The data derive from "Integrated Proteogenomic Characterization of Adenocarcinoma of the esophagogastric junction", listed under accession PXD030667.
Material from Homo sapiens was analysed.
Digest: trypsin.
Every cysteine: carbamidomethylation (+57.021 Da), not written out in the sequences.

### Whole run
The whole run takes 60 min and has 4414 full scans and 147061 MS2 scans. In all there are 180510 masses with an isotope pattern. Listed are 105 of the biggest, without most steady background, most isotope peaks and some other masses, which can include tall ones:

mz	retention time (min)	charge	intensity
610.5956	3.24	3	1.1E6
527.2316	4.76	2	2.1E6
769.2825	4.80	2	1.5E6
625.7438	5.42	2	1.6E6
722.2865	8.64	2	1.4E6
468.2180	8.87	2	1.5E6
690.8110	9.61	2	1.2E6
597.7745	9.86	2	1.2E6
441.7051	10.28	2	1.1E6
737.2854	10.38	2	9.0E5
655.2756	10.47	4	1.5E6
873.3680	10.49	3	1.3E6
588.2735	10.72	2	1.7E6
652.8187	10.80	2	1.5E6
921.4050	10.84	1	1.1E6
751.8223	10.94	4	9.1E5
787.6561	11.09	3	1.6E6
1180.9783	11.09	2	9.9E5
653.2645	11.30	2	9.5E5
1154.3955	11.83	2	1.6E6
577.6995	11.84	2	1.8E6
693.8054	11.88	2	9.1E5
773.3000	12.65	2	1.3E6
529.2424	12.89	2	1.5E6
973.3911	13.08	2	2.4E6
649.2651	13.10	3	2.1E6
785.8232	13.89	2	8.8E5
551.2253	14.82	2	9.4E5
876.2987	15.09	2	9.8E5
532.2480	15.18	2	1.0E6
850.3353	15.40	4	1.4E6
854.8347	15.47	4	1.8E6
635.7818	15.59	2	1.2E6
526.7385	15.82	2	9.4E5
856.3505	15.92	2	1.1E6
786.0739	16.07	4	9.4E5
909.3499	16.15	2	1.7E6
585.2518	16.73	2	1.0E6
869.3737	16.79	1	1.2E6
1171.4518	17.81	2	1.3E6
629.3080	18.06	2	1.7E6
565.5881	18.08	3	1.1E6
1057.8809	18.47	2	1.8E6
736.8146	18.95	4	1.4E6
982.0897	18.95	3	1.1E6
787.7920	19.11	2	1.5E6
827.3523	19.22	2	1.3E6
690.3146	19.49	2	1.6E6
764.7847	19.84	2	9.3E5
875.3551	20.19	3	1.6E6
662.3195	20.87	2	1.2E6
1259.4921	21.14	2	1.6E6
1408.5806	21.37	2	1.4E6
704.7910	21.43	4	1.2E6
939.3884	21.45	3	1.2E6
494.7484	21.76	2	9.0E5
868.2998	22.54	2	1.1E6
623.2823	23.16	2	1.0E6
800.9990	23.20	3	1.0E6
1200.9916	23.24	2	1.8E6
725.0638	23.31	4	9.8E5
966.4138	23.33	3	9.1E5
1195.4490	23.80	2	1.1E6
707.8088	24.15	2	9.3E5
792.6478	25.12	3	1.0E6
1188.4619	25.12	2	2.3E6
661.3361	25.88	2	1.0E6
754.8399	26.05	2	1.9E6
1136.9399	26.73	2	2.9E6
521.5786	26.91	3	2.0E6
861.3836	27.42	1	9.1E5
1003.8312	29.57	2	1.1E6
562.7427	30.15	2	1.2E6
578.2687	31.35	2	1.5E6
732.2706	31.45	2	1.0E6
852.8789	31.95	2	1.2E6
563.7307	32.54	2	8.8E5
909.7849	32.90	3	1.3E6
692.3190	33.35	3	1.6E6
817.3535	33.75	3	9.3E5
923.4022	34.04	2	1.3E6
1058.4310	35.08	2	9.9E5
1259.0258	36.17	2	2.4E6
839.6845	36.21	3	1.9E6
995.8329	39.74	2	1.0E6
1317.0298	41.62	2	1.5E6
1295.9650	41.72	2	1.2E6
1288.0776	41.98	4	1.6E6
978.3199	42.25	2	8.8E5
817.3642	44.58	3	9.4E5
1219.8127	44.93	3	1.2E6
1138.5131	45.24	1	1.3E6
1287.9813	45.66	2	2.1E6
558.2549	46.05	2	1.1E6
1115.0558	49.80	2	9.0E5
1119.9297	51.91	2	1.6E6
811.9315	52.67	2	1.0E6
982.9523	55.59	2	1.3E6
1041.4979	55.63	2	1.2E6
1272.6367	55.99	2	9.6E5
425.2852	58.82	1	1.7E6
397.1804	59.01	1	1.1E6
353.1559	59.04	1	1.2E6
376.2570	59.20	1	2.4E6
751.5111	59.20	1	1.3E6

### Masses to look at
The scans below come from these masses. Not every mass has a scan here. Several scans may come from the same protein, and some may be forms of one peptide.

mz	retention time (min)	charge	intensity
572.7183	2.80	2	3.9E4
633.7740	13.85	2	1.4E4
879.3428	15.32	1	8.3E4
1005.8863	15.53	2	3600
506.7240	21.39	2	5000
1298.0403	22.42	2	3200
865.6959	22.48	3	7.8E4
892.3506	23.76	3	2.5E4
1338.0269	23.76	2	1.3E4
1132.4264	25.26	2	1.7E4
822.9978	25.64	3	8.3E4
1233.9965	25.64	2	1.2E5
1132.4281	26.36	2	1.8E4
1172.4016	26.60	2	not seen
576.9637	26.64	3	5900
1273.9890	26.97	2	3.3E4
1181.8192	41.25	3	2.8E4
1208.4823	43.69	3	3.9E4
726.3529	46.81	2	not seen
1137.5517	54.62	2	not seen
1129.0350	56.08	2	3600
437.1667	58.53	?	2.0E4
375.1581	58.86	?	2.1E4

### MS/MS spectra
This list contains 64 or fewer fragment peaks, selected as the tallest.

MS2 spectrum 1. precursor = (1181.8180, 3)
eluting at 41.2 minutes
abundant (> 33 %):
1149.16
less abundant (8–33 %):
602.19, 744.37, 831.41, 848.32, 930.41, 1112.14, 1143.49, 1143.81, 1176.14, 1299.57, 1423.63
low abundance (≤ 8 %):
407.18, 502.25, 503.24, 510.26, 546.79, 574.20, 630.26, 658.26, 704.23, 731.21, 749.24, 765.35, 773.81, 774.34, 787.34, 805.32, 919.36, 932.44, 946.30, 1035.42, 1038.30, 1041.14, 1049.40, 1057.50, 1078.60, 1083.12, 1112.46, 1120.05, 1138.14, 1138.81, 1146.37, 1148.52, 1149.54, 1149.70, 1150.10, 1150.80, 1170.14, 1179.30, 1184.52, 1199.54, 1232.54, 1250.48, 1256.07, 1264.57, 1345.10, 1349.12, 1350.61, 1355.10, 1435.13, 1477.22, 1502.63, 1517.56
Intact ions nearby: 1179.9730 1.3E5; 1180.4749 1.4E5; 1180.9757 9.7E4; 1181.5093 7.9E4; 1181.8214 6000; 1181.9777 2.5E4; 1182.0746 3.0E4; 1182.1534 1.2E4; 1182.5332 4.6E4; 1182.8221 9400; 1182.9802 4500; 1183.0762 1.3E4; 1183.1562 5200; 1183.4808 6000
Peptide: (+42.01)-S(+79.97)SENCFVAENSSLHPESGQENDATSPHFSTR
Conf.: weak
Alternatives: (+42.01)-SS(+79.97)ENCFVAENSSLHPESGQENDATSPHFSTR (weak)
From: Early activation antigen CD69 (CD69, Q07108)
Peak assignments (top candidate): 407.18 int(CFV), 502.25 y9(2+), 510.26 y4, 602.19 b5-H3PO4, 744.37 y6, 831.41 y7, 848.32 b7-H3PO4, 919.36 b8-H3PO4, 930.41 y17(2+), 932.44 y8, 946.30 b7, 1112.14 y30(3+), 1146.37 b9, 1149.16 parent-H3PO4(3+), 1176.14 parent-NH3(3+), 1199.54 y22(2+), 1232.54 y11, 1299.57 y24(2+), 1349.12 y25(2+)

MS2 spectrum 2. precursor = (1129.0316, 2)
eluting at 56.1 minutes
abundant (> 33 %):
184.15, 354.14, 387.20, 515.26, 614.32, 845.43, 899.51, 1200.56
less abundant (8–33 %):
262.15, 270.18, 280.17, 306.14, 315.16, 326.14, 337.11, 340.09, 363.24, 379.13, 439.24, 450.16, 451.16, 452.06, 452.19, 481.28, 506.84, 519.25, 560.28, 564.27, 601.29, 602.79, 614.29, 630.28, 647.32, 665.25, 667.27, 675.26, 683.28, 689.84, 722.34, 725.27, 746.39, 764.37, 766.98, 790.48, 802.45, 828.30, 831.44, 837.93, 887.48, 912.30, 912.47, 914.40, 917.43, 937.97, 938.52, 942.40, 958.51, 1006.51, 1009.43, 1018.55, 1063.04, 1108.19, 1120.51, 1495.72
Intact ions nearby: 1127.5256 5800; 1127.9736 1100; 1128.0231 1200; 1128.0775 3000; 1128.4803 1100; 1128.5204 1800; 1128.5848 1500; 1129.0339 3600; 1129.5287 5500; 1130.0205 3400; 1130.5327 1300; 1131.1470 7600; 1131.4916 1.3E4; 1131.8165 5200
Peptide: (-17.03)-QQNLPTVTS(+79.97)PGNLMVVQPDR
Conf.: moderate
Alternatives: (-17.03)-QQNLPT(+79.97)VTSPGNLMVVQPDR (very weak); (-17.03)-QQNLPTVT(+79.97)SPGNLMVVQPDR (very weak)
From: Phosphoinositide 3-kinase adapter protein 1 (PIK3AP1, Q6ZUJ8)
Peak assignments (top candidate): 337.11 b3-NH3, 354.14 b3, 387.20 y3, 515.26 y4, 564.27 b5, 614.32 y5, 647.32 b6-H2O

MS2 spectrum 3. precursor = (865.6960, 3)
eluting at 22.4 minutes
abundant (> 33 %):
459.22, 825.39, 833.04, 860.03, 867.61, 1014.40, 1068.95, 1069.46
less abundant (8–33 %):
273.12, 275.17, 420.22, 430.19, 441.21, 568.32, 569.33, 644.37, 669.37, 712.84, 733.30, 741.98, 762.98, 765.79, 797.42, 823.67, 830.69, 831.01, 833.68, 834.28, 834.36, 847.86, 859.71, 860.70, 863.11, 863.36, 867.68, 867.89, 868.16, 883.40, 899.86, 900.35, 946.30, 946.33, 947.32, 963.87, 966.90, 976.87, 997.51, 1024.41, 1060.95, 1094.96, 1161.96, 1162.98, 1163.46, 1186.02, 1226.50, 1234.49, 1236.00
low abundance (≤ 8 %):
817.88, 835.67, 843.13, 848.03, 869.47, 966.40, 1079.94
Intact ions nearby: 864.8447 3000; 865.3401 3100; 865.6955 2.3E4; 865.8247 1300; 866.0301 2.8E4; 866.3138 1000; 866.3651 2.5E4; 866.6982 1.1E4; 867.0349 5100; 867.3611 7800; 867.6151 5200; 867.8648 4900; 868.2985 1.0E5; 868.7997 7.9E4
Peptide: KYQEDS(+79.97)DPERSDYEEQQLQK
Conf.: strong
Alternatives: nothing close
From: RNA demethylase ALKBH5 (ALKBH5, Q6P6C2)
Peak assignments: 275.17 y2, 420.22 b3, 644.37 y5, 765.79 b12(2+), 825.39 y13(2+), 833.04 parent-H3PO4(3+), 860.03 parent-NH3(3+), 966.40 y15(2+), 966.90 y15(2+) 13C

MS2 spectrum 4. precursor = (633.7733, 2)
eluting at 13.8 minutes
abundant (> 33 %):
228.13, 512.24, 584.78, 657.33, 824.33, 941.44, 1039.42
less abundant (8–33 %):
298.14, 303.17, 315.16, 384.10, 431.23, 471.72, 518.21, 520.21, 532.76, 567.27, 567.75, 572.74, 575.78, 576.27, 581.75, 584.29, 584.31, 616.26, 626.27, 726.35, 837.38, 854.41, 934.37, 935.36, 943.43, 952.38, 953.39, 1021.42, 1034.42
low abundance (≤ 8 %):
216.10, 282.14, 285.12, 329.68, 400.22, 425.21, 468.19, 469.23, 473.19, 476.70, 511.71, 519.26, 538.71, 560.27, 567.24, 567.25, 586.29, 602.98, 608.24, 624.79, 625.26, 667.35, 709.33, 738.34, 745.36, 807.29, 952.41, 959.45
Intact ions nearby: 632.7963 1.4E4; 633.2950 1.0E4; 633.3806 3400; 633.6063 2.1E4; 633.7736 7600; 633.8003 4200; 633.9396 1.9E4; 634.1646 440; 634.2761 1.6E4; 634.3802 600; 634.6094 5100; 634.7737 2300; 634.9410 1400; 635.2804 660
Peptide: NLSQS(+79.97)PEQQR
Conf.: very strong
Alternatives: nothing close
From: Protein TAMALIN (TAMALIN, Q7Z6J2)
Peak assignments: 216.10 int(SQ), 228.13 b2, 298.14 b3-NH3, 315.16 b3, 425.21 b4-H2O, 431.23 y3, 468.19 y7-NH3(2+), 476.70 y7(2+), 512.24 b5-H3PO4, 520.21 y8(2+), 560.27 y4, 567.75 y9-H2O(2+), 584.78 parent-H3PO4(2+), 625.26 parent-NH3(2+), 657.33 y5, 726.35 y6-H3PO4, 738.34 b7-H3PO4, 807.29 y6-NH3, 824.33 y6, 854.41 y7-H3PO4, 934.37 y7-H2O, 935.36 y7-NH3, 941.44 y8-H3PO4, 952.38 y7, 1021.42 y8-H2O, 1039.42 y8

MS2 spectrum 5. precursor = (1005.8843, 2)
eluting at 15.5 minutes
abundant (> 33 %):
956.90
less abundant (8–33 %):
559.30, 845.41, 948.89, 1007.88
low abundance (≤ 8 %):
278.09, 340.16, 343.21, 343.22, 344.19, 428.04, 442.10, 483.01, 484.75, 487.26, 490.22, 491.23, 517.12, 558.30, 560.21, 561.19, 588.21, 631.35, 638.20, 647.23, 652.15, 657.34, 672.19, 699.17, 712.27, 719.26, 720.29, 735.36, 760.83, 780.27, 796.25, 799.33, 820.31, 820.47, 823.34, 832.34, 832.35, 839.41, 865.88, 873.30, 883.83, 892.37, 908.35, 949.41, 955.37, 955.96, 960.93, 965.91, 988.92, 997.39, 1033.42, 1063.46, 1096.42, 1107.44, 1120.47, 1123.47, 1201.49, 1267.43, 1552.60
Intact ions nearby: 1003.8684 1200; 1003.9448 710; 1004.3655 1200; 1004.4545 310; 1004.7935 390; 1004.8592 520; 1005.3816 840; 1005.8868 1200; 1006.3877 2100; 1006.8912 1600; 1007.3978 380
Peptide: KS(+79.97)YESSEDCSEAAGSPAR
Conf.: strong
Alternatives: nothing close
From: RNA demethylase ALKBH5 (ALKBH5, Q6P6C2)
Peak assignments: 278.09 b2-H2O, 343.21 y3, 487.26 y5, 490.22 b4-H3PO4, 558.30 y6, 560.21 a4, 588.21 b4, 845.41 y9, 873.30 b7-H2O, 908.35 b8-H3PO4, 956.90 parent-H3PO4(2+), 997.39 parent-NH3(2+), 1120.47 y11, 1552.60 y15

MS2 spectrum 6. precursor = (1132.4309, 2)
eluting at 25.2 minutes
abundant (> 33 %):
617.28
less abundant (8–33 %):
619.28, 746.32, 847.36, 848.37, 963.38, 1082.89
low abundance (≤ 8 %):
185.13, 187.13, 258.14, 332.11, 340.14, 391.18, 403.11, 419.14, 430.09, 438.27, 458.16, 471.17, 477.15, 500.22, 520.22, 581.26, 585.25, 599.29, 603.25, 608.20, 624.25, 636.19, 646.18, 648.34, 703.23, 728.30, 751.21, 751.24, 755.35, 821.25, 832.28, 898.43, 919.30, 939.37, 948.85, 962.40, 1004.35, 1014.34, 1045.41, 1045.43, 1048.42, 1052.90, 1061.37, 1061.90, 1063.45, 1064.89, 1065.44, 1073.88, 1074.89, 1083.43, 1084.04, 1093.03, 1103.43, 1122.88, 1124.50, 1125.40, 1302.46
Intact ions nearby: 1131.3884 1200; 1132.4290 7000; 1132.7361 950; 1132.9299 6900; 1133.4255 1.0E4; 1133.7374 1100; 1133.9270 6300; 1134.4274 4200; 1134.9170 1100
Peptide: AISEDSGCDS(+79.97)VTDTEPEDEK
Conf.: moderate
Alternatives: AISEDSGCDSVT(+79.97)DTEPEDEK (very weak); AISEDS(+79.97)GCDSVTDTEPEDEK (very weak)
From: Phosphoinositide 3-kinase adapter protein 1 (PIK3AP1, Q6ZUJ8)
Peak assignments (top candidate): 185.13 b2, 258.14 y2-H2O, 332.11 int(SED), 391.18 y3, 419.14 int(SEDS), 471.17 int(EPED), 520.22 y4, 585.25 b6-H2O, 603.25 b6, 617.28 y5, 728.30 y6-H2O, 746.32 y6, 847.36 y7, 962.40 y8, 1004.35 b10-H3PO4, 1045.43 y9-H2O, 1063.45 y9, 1083.43 parent-H3PO4(2+), 1103.43 b11-H3PO4, 1302.46 b12

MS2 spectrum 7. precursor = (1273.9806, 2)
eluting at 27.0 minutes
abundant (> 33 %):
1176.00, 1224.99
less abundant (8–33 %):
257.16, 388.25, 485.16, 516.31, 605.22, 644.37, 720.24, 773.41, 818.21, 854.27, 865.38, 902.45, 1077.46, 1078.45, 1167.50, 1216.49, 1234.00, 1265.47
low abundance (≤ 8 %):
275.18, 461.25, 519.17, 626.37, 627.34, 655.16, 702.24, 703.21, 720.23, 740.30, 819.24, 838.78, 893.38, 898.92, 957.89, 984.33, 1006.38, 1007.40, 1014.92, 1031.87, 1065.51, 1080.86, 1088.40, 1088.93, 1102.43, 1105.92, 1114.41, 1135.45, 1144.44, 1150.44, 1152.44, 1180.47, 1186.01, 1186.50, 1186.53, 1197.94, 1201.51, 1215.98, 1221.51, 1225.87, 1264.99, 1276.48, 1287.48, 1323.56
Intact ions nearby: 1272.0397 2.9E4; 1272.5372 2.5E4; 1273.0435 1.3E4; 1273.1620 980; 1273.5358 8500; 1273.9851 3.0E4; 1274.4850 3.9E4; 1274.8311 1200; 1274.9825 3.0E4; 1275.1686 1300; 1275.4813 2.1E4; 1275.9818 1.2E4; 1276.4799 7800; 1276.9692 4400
Peptide: YQEDS(+79.97)DPERS(+79.97)DYEEQQLQK
Conf.: very strong
Alternatives: nothing close
From: RNA demethylase ALKBH5 (ALKBH5, Q6P6C2)
Peak assignments: 257.16 y2-H2O, 388.25 y3, 516.31 y4, 519.17 b4-NH3, 605.22 b5-H3PO4, 627.34 y5-NH3, 644.37 y5, 720.24 b6-H3PO4, 773.41 y6, 818.21 b6, 838.78 b13-H3PO4(2+), 865.38 y13(2+), 902.45 y7, 1006.38 y15(2+), 1014.92 y16-H3PO4(2+), 1065.51 y8, 1102.43 b9-H3PO4, 1224.99 parent-H3PO4(2+), 1264.99 parent-H2O(2+), 1265.47 parent-NH3(2+)

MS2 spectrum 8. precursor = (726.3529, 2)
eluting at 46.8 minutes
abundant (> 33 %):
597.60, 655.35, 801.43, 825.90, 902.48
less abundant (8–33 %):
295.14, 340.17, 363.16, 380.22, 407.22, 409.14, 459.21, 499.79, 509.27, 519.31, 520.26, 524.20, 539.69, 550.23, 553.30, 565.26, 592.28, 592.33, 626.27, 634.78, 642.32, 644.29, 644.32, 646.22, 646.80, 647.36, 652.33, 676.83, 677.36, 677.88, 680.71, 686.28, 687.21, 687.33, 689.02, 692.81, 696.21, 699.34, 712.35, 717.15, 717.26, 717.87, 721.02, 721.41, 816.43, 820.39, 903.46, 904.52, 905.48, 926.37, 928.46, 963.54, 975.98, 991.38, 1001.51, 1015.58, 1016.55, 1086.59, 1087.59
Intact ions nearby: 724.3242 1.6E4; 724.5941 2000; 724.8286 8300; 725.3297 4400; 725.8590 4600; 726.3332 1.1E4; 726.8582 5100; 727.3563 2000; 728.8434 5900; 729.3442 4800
Peptide: S(+79.97)TPAITLESPDIK
Conf.: weak
Alternatives: ST(+79.97)PAITLESPDIK (very weak)
From: NADH-cytochrome b5 reductase 3 (CYB5R3, P00387)
Peak assignments (top candidate): 550.23 b5, 553.30 b6-H3PO4, 592.33 y11(2+), 677.36 parent-H3PO4(2+), 801.43 y7, 902.48 y8, 1015.58 y9, 1086.59 y10

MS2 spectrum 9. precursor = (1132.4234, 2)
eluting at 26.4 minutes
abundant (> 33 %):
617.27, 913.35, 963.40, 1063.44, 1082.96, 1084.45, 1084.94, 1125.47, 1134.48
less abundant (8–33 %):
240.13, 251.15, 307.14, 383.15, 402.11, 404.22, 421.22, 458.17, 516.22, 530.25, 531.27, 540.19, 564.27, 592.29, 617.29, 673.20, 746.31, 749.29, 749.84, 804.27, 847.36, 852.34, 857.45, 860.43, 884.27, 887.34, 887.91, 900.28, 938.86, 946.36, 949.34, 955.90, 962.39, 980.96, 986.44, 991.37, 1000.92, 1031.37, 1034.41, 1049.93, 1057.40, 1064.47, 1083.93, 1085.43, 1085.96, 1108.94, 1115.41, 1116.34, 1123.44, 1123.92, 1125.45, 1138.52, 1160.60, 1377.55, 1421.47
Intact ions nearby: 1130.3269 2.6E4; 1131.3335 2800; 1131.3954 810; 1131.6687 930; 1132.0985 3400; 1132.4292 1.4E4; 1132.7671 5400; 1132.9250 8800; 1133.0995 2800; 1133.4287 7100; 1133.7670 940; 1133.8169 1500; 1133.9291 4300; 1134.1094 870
Peptide: AISEDSGCDS(+79.97)VTDTEPEDEK
Conf.: weak
Alternatives: AISEDS(+79.97)GCDSVTDTEPEDEK (very weak)
From: Phosphoinositide 3-kinase adapter protein 1 (PIK3AP1, Q6ZUJ8)
Peak assignments (top candidate): 516.22 b5, 617.27 y5, 746.31 y6, 847.36 y7, 962.39 y8, 991.37 y18-H3PO4(2+), 1063.44 y9, 1123.92 parent-NH3(2+)

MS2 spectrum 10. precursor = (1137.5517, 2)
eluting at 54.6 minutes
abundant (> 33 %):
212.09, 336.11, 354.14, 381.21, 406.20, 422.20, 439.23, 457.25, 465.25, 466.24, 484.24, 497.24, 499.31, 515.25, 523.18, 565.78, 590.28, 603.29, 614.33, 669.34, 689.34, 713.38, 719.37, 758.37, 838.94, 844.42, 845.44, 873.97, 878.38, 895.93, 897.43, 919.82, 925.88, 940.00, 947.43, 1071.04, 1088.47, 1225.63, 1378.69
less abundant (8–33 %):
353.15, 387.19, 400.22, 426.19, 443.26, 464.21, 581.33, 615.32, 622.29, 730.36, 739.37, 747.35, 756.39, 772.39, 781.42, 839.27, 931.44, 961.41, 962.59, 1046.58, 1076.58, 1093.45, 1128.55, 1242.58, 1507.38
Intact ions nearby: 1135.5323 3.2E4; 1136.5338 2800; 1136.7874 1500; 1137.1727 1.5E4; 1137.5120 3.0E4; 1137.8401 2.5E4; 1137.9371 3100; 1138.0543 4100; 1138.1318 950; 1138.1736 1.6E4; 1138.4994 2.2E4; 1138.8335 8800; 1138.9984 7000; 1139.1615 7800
Peptide: QQNLPTVTS(+79.97)PGNLMVVQPDR
Conf.: moderate
Alternatives: QQNLPTVT(+79.97)SPGNLMVVQPDR (very weak)
From: Phosphoinositide 3-kinase adapter protein 1 (PIK3AP1, Q6ZUJ8)
Peak assignments (top candidate): 354.14 b3-NH3, 387.19 y3, 466.24 b4-H2O, 484.24 b4, 497.24 y4-H2O, 515.25 y4, 614.33 y5, 713.38 y6, 747.35 y13(2+), 781.42 b7, 895.93 y16(2+), 1128.55 parent-H2O(2+), 1225.63 y11

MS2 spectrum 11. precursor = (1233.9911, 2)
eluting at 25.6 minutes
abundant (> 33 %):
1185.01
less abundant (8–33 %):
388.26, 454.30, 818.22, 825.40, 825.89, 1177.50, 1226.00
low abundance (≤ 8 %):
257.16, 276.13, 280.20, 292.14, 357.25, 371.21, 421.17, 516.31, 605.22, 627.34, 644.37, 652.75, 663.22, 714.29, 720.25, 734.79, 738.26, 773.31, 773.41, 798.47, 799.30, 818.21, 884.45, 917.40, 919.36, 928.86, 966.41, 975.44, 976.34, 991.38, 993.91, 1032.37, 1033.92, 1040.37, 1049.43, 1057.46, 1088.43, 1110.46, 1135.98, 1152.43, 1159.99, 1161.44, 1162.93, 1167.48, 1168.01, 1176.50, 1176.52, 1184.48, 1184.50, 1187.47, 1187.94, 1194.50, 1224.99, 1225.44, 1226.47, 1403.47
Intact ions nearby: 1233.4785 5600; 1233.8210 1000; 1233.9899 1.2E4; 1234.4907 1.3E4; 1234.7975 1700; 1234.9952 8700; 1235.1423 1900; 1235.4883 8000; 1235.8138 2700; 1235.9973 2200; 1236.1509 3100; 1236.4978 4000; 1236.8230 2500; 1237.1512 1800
Relative to scan 7, this peptide measures about 79.98 Da lighter. Recurring here: that scan's b6, y3, y4, y5 and y6. Moved by the same mass, divided by the ion's charge: scan 7's y13(2+) to 825.40, y15(2+) to 966.41.
Peptide: YQEDS(+79.97)DPERSDYEEQQLQK
Conf.: very strong
Alternatives: nothing close
From: RNA demethylase ALKBH5 (ALKBH5, Q6P6C2)
Peak assignments: 257.16 y2-H2O, 388.26 y3, 421.17 b3, 516.31 y4, 605.22 b5-H3PO4, 627.34 y5-NH3, 644.37 y5, 652.75 b11-H3PO4(2+), 720.25 b6-H3PO4, 773.41 y6, 818.22 b6, 825.40 y13(2+), 825.89 y13(2+) 13C, 884.45 y7-H2O, 917.40 y15-H3PO4(2+), 966.41 y15(2+), 976.34 b15(2+), 991.38 b16-H3PO4(2+), 1040.37 b16(2+), 1088.43 y17(2+), 1152.43 b18-NH3(2+), 1185.01 parent-H3PO4(2+), 1224.99 parent-H2O(2+)

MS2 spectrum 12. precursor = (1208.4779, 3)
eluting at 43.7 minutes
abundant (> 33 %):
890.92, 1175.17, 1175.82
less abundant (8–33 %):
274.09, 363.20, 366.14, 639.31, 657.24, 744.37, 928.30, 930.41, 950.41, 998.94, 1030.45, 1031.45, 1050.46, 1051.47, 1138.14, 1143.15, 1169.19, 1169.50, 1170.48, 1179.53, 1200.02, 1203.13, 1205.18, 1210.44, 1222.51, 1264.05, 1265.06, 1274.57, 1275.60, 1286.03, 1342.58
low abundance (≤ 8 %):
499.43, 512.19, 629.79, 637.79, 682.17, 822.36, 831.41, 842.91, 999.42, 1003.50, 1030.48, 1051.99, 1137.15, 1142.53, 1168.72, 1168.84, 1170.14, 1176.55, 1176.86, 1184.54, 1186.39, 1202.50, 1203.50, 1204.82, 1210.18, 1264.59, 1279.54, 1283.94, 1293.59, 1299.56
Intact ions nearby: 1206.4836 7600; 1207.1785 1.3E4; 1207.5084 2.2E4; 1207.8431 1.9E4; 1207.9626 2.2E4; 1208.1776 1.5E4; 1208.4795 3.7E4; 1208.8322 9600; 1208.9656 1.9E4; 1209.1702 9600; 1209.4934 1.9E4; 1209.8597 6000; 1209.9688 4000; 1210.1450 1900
Peptide: (+42.01)-S(+79.97)S(+79.97)ENCFVAENSSLHPESGQENDATSPHFSTR
Conf.: strong
Alternatives: nothing close
From: Early activation antigen CD69 (CD69, Q07108)
Peak assignments: 363.20 y3, 682.17 b5-H3PO4, 744.37 y6, 831.41 y7, 928.30 b7-H3PO4, 930.41 y17(2+), 998.94 y18(2+), 1003.50 y9, 1142.53 y21(2+), 1175.82 parent-H3PO4(3+), 1264.05 y23(2+), 1299.56 y24(2+)

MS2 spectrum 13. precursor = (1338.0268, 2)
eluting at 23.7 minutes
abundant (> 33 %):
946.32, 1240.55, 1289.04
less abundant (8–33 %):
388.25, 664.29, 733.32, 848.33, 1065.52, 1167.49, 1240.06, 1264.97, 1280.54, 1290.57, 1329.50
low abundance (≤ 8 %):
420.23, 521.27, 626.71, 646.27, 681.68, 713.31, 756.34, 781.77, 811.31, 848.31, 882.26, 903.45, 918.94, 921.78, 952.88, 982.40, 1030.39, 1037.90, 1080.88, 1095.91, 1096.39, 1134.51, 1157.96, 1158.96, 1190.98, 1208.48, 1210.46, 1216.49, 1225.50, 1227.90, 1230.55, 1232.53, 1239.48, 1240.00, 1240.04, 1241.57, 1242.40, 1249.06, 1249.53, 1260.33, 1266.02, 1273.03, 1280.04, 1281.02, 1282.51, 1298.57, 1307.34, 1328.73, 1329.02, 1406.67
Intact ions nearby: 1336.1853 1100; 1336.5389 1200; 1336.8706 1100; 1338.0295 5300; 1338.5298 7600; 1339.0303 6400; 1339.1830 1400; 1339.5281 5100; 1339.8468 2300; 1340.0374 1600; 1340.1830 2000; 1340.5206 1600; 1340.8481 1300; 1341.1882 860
Against scan 7, the neutral mass is about 128.09 Da heavier. The peaks in common include that scan's y3 and y8. Moved by the same mass: scan 7's b6 to 946.32 (b7 here).
Peptide: KYQEDS(+79.97)DPERS(+79.97)DYEEQQLQK
Conf.: strong
Alternatives: nothing close
From: RNA demethylase ALKBH5 (ALKBH5, Q6P6C2)
Peak assignments: 388.25 y3, 420.23 b3, 646.27 b5-H2O, 664.29 b5, 733.32 b6-H3PO4, 848.33 b7-H3PO4, 946.32 b7, 1065.52 y8, 1230.55 b10-H3PO4, 1264.97 b19(2+), 1289.04 parent-H3PO4(2+), 1329.02 parent-H2O(2+), 1329.50 parent-NH3(2+)

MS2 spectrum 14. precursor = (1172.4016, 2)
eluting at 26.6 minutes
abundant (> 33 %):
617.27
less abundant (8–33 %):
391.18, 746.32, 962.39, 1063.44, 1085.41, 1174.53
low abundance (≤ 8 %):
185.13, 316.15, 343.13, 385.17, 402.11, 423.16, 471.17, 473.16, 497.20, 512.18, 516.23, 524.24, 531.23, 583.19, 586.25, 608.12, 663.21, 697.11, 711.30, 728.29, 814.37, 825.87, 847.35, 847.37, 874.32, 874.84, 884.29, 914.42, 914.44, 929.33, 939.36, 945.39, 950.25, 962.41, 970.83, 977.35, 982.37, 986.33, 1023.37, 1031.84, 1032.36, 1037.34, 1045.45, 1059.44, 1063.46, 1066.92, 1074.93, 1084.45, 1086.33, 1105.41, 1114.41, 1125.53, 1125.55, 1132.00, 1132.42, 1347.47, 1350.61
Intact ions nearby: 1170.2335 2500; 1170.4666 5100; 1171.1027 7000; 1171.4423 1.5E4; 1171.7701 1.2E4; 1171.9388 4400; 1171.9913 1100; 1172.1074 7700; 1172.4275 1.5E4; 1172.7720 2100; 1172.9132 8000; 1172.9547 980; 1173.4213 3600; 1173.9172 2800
Peptide: AISEDS(+79.97)GCDS(+79.97)VTDTEPEDEK
Conf.: moderate
Alternatives: AIS(+79.97)EDSGCDS(+79.97)VTDTEPEDEK (very weak); AIS(+79.97)EDS(+79.97)GCDSVTDTEPEDEK (very weak)
From: Phosphoinositide 3-kinase adapter protein 1 (PIK3AP1, Q6ZUJ8)
Peak assignments (top candidate): 185.13 b2, 316.15 int(VTD), 391.18 y3, 471.17 int(EPED), 516.23 b5, 617.27 y5, 746.32 y6, 847.37 y7, 962.39 y8, 1045.45 y9-H2O, 1063.44 y9

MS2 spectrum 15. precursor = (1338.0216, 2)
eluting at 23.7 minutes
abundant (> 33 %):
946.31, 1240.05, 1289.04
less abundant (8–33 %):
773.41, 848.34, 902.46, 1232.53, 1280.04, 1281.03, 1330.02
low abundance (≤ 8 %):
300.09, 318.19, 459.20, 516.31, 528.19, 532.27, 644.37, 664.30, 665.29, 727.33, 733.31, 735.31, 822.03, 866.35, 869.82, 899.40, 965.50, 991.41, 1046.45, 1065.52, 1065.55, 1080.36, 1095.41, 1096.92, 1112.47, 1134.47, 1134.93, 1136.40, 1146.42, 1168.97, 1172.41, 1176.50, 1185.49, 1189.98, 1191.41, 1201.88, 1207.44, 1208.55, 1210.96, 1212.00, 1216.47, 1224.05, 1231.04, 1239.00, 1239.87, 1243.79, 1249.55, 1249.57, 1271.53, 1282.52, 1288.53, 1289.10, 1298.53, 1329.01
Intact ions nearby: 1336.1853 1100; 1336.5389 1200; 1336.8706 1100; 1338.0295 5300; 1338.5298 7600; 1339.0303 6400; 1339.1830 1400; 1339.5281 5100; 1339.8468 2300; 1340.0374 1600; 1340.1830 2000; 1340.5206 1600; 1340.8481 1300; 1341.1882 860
The same precursor as scan 13 and at about the same time. Shared peaks include that scan's b5, b7 and y8.
Peptide: KYQEDS(+79.97)DPERS(+79.97)DYEEQQLQK
Conf.: very strong
Alternatives: nothing close
From: RNA demethylase ALKBH5 (ALKBH5, Q6P6C2)
Peak assignments: 516.31 y4, 644.37 y5, 664.30 b5, 733.31 b6-H3PO4, 773.41 y6, 848.34 b7-H3PO4, 902.46 y7, 946.31 b7, 1065.52 y8, 1080.36 b16(2+), 1095.41 b17-H3PO4(2+), 1172.41 b9, 1249.57 y10-H3PO4, 1289.04 parent-H3PO4(2+), 1329.01 parent-H2O(2+)

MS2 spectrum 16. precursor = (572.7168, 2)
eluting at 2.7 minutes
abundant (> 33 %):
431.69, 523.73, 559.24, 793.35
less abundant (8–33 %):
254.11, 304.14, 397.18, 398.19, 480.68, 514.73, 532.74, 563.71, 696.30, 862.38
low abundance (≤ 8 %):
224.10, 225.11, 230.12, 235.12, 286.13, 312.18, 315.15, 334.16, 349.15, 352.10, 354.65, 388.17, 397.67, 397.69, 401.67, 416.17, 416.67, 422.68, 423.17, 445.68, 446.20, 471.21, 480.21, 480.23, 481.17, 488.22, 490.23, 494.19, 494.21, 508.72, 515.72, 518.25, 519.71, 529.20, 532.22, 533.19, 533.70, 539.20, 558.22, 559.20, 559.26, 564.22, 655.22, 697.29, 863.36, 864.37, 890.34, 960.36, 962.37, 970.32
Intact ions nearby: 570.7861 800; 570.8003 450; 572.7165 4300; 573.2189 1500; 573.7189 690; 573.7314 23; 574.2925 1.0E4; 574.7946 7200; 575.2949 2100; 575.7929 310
Peptide: SPS(+79.97)PHSCHR
Conf.: very strong
Alternatives: nothing close
From: Tumor necrosis factor alpha-induced protein 3 (TNFAIP3, P21580)
Peak assignments: 235.12 int(PH), 254.11 b3-H3PO4, 312.18 y2, 352.10 b3, 388.17 y6-H2O(2+), 397.18 y6(2+), 431.69 y7-H3PO4(2+), 480.21 y8-H3PO4(2+), 480.68 y7(2+), 488.22 b5-H3PO4, 523.73 parent-H3PO4(2+), 529.20 y8(2+), 559.24 y4, 563.71 parent-H2O(2+), 564.22 parent-NH3(2+), 655.22 b6-H2O, 696.30 y5, 793.35 y6, 862.38 y7-H3PO4, 960.36 y7, 970.32 b8

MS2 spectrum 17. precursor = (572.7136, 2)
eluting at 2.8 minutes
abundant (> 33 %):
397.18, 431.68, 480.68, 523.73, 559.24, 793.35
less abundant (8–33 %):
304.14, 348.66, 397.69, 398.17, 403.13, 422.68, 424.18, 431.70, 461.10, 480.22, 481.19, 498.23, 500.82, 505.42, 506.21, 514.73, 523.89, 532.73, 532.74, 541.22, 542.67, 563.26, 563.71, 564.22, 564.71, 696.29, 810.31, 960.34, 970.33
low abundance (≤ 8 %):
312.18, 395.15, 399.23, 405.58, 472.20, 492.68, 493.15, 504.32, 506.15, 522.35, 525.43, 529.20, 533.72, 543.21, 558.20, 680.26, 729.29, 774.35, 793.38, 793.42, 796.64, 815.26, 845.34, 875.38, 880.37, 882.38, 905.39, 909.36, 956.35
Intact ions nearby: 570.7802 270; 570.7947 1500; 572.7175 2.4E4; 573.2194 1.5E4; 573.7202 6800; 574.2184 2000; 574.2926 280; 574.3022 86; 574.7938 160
Same precursor as scan 16 and at about the same time. Shared peaks include that scan's y2, y4, y5, y6, y6(2+), y7, y7(2+) and y8(2+).
Peptide: SPS(+79.97)PHSCHR
Conf.: very strong
Alternatives: nothing close
From: Tumor necrosis factor alpha-induced protein 3 (TNFAIP3, P21580)
Peak assignments: 312.18 y2, 397.18 y6(2+), 431.68 y7-H3PO4(2+), 472.20 y3, 480.22 y8-H3PO4(2+), 480.68 y7(2+), 523.73 parent-H3PO4(2+), 529.20 y8(2+), 541.22 y4-H2O, 559.24 y4, 563.71 parent-H2O(2+), 696.29 y5, 793.35 y6, 815.26 b7-H2O, 960.34 y7, 970.33 b8

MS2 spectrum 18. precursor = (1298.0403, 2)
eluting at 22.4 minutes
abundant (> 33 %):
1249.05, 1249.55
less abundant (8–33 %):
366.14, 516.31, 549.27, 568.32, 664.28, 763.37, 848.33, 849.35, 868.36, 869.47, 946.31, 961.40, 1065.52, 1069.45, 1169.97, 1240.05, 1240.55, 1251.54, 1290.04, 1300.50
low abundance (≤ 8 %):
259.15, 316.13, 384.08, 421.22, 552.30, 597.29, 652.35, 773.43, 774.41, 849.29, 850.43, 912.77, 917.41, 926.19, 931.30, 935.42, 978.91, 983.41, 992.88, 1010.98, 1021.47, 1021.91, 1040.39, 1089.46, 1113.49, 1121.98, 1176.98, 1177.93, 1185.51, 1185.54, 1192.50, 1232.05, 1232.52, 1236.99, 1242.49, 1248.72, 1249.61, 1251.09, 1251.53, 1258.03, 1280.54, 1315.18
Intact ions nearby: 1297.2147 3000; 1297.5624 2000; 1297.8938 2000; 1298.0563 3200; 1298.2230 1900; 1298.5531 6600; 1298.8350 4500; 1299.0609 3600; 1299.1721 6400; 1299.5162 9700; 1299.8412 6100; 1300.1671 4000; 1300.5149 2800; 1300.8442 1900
Relative to scan 15, this peptide measures about 79.96 Da lighter. Recurring here: that scan's b5, b7, y4 and y8. Moved by the same mass, divided by the ion's charge: scan 15's b16(2+) to 1040.39.
Peptide: KYQEDS(+79.97)DPERSDYEEQQLQK
Conf.: strong
Alternatives: nothing close
From: RNA demethylase ALKBH5 (ALKBH5, Q6P6C2)
Peak assignments: 516.31 y4, 549.27 b4, 664.28 b5, 773.43 y6, 848.33 b7-H3PO4, 917.41 y15-H3PO4(2+), 946.31 b7, 1040.39 b16(2+), 1065.52 y8, 1249.05 parent-H3PO4(2+), 1249.55 y10-H2O

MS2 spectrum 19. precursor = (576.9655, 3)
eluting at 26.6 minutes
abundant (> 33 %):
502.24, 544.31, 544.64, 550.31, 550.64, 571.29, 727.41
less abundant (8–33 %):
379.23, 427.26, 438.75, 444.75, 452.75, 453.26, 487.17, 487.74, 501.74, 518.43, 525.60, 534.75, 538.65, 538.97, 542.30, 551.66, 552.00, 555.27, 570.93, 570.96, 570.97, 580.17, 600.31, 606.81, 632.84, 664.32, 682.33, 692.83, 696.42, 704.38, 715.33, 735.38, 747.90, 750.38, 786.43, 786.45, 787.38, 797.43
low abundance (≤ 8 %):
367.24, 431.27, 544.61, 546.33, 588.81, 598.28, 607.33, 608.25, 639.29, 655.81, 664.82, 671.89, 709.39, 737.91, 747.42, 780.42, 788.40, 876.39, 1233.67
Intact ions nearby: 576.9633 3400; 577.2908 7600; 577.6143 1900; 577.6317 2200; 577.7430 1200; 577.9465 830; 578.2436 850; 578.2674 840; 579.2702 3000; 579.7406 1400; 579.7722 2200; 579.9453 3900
Peptide: RPLAPSGRS(+79.97)PVEGLGR
Conf.: strong
Alternatives: nothing close
From: U5 small nuclear ribonucleoprotein TSSC4 (TSSC4, Q9Y5U2)
Peak assignments: 367.24 b3, 379.23 int(PLAP), 452.75 b9-H3PO4(2+), 501.74 b9(2+), 544.31 parent-H3PO4(3+), 544.64 parent-H3PO4(3+) 13C, 570.97 parent-H2O(3+), 571.29 parent-NH3(3+), 632.84 y13-H3PO4(2+), 655.81 b12-NH3(2+), 664.32 b12(2+), 709.39 y7-H2O, 727.41 y7, 737.91 y15-H3PO4(2+), 876.39 y8-H2O

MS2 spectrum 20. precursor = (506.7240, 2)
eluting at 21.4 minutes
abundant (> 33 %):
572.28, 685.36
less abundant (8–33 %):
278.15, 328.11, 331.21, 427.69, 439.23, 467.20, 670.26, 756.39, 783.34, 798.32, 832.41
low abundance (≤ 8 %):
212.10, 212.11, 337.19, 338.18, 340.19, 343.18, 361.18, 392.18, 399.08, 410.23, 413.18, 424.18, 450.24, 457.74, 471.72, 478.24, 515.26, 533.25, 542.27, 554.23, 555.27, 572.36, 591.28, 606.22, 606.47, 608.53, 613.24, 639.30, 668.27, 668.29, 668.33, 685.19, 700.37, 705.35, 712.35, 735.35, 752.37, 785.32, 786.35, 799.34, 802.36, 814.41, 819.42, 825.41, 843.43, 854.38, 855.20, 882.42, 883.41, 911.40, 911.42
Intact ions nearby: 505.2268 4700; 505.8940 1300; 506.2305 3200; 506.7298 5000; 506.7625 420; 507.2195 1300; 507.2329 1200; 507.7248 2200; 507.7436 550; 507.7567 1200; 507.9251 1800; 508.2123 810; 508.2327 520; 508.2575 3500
Peptide: ASALGS(+79.97)DGVR
Conf.: very strong
Alternatives: nothing close
From: Isoform 3 of Unconventional myosin-Ic (MYO1C, O00159-3)
Peak assignments: 331.21 y3, 343.18 y7-H3PO4(2+), 392.18 y7(2+), 427.69 y8(2+), 457.74 parent-H3PO4(2+), 515.26 y5-H3PO4, 572.28 y6-H3PO4, 613.24 y5, 670.26 y6, 685.36 y7-H3PO4, 756.39 y8-H3PO4, 783.34 y7, 843.43 y9-H3PO4, 854.38 y8

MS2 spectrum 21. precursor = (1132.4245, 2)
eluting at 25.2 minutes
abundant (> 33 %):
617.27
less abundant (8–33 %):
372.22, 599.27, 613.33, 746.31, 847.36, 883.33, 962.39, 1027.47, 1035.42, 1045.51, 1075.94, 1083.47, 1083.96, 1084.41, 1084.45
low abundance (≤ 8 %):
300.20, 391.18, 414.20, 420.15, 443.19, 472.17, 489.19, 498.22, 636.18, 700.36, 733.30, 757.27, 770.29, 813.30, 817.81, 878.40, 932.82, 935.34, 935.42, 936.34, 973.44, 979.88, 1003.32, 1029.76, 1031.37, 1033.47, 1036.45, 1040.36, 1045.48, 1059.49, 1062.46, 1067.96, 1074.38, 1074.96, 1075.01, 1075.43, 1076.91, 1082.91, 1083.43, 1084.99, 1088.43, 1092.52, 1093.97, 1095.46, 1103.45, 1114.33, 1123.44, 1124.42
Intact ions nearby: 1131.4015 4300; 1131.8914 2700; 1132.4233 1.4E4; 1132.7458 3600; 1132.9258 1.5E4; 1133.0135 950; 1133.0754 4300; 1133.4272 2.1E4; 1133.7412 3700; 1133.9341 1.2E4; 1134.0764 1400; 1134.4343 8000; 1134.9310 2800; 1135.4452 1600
Peptide: AISEDSGCDS(+79.97)VTDTEPEDEK
Conf.: moderate
Alternatives: AISEDSGCDSVT(+79.97)DTEPEDEK (very weak); AISEDS(+79.97)GCDSVTDTEPEDEK (very weak)
From: Phosphoinositide 3-kinase adapter protein 1 (PIK3AP1, Q6ZUJ8)
Peak assignments (top candidate): 391.18 y3, 498.22 b5-H2O, 599.27 y5-H2O, 617.27 y5, 746.31 y6, 847.36 y7, 883.33 y16-H3PO4(2+), 935.34 b9, 936.34 b9 13C, 962.39 y8, 1031.37 y18-H2O(2+), 1040.36 y18(2+), 1083.43 parent-H3PO4(2+)

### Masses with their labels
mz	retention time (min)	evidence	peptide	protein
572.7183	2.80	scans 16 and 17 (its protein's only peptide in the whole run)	SPS(+79.97)PHSCHR	TNFAIP3 (rests on one peptide)
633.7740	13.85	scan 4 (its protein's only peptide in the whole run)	NLSQS(+79.97)PEQQR	TAMALIN (rests on one peptide)
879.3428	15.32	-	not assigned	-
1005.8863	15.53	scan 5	KS(+79.97)YESSEDCSEAAGSPAR	ALKBH5
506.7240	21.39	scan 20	ASALGS(+79.97)DGVR	MYO1C
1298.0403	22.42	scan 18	KYQEDS(+79.97)DPERSDYEEQQLQK	ALKBH5
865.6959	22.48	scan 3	KYQEDS(+79.97)DPERSDYEEQQLQK	ALKBH5
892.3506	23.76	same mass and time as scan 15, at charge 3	KYQEDS(+79.97)DPERS(+79.97)DYEEQQLQK	ALKBH5
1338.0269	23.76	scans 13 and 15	KYQEDS(+79.97)DPERS(+79.97)DYEEQQLQK	ALKBH5
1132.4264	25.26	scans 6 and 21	AISEDSGCDS(+79.97)VTDTEPEDEK (site uncertain)	PIK3AP1
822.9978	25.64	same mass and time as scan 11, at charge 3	YQEDS(+79.97)DPERSDYEEQQLQK	ALKBH5
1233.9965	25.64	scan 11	YQEDS(+79.97)DPERSDYEEQQLQK	ALKBH5
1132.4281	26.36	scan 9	AISEDSGCDS(+79.97)VTDTEPEDEK (site uncertain)	PIK3AP1
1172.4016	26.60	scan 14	AISEDS(+79.97)GCDS(+79.97)VTDTEPEDEK (site uncertain)	PIK3AP1
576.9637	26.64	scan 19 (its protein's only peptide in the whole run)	RPLAPSGRS(+79.97)PVEGLGR	TSSC4 (rests on one peptide)
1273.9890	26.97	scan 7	YQEDS(+79.97)DPERS(+79.97)DYEEQQLQK	ALKBH5
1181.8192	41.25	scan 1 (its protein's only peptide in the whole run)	(+42.01)-S(+79.97)SENCFVAENSSLHPESGQENDATSPHFSTR (site uncertain)	CD69 (rests on one peptide)
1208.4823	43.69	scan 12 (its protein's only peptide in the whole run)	(+42.01)-S(+79.97)S(+79.97)ENCFVAENSSLHPESGQENDATSPHFSTR	CD69 (rests on one peptide)
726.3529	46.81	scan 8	S(+79.97)TPAITLESPDIK (site uncertain)	CYB5R3
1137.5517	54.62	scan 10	QQNLPTVTS(+79.97)PGNLMVVQPDR (site uncertain)	PIK3AP1
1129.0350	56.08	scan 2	(-17.03)-QQNLPTVTS(+79.97)PGNLMVVQPDR (site uncertain)	PIK3AP1
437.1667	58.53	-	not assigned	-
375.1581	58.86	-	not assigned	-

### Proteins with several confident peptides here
- Scans 2, 6, 9, 10, 14 and 21: 2 peptides of Phosphoinositide 3-kinase adapter protein 1 (PIK3AP1, Q6ZUJ8). These scans cover residues 140-159 and 166-185 of its 805 residues.
- Scans 3, 5, 7, 11, 13, 15 and 18: 3 peptides of RNA demethylase ALKBH5 (ALKBH5, Q6P6C2). These scans cover residues 59-78 and 370-387 of its 394 residues.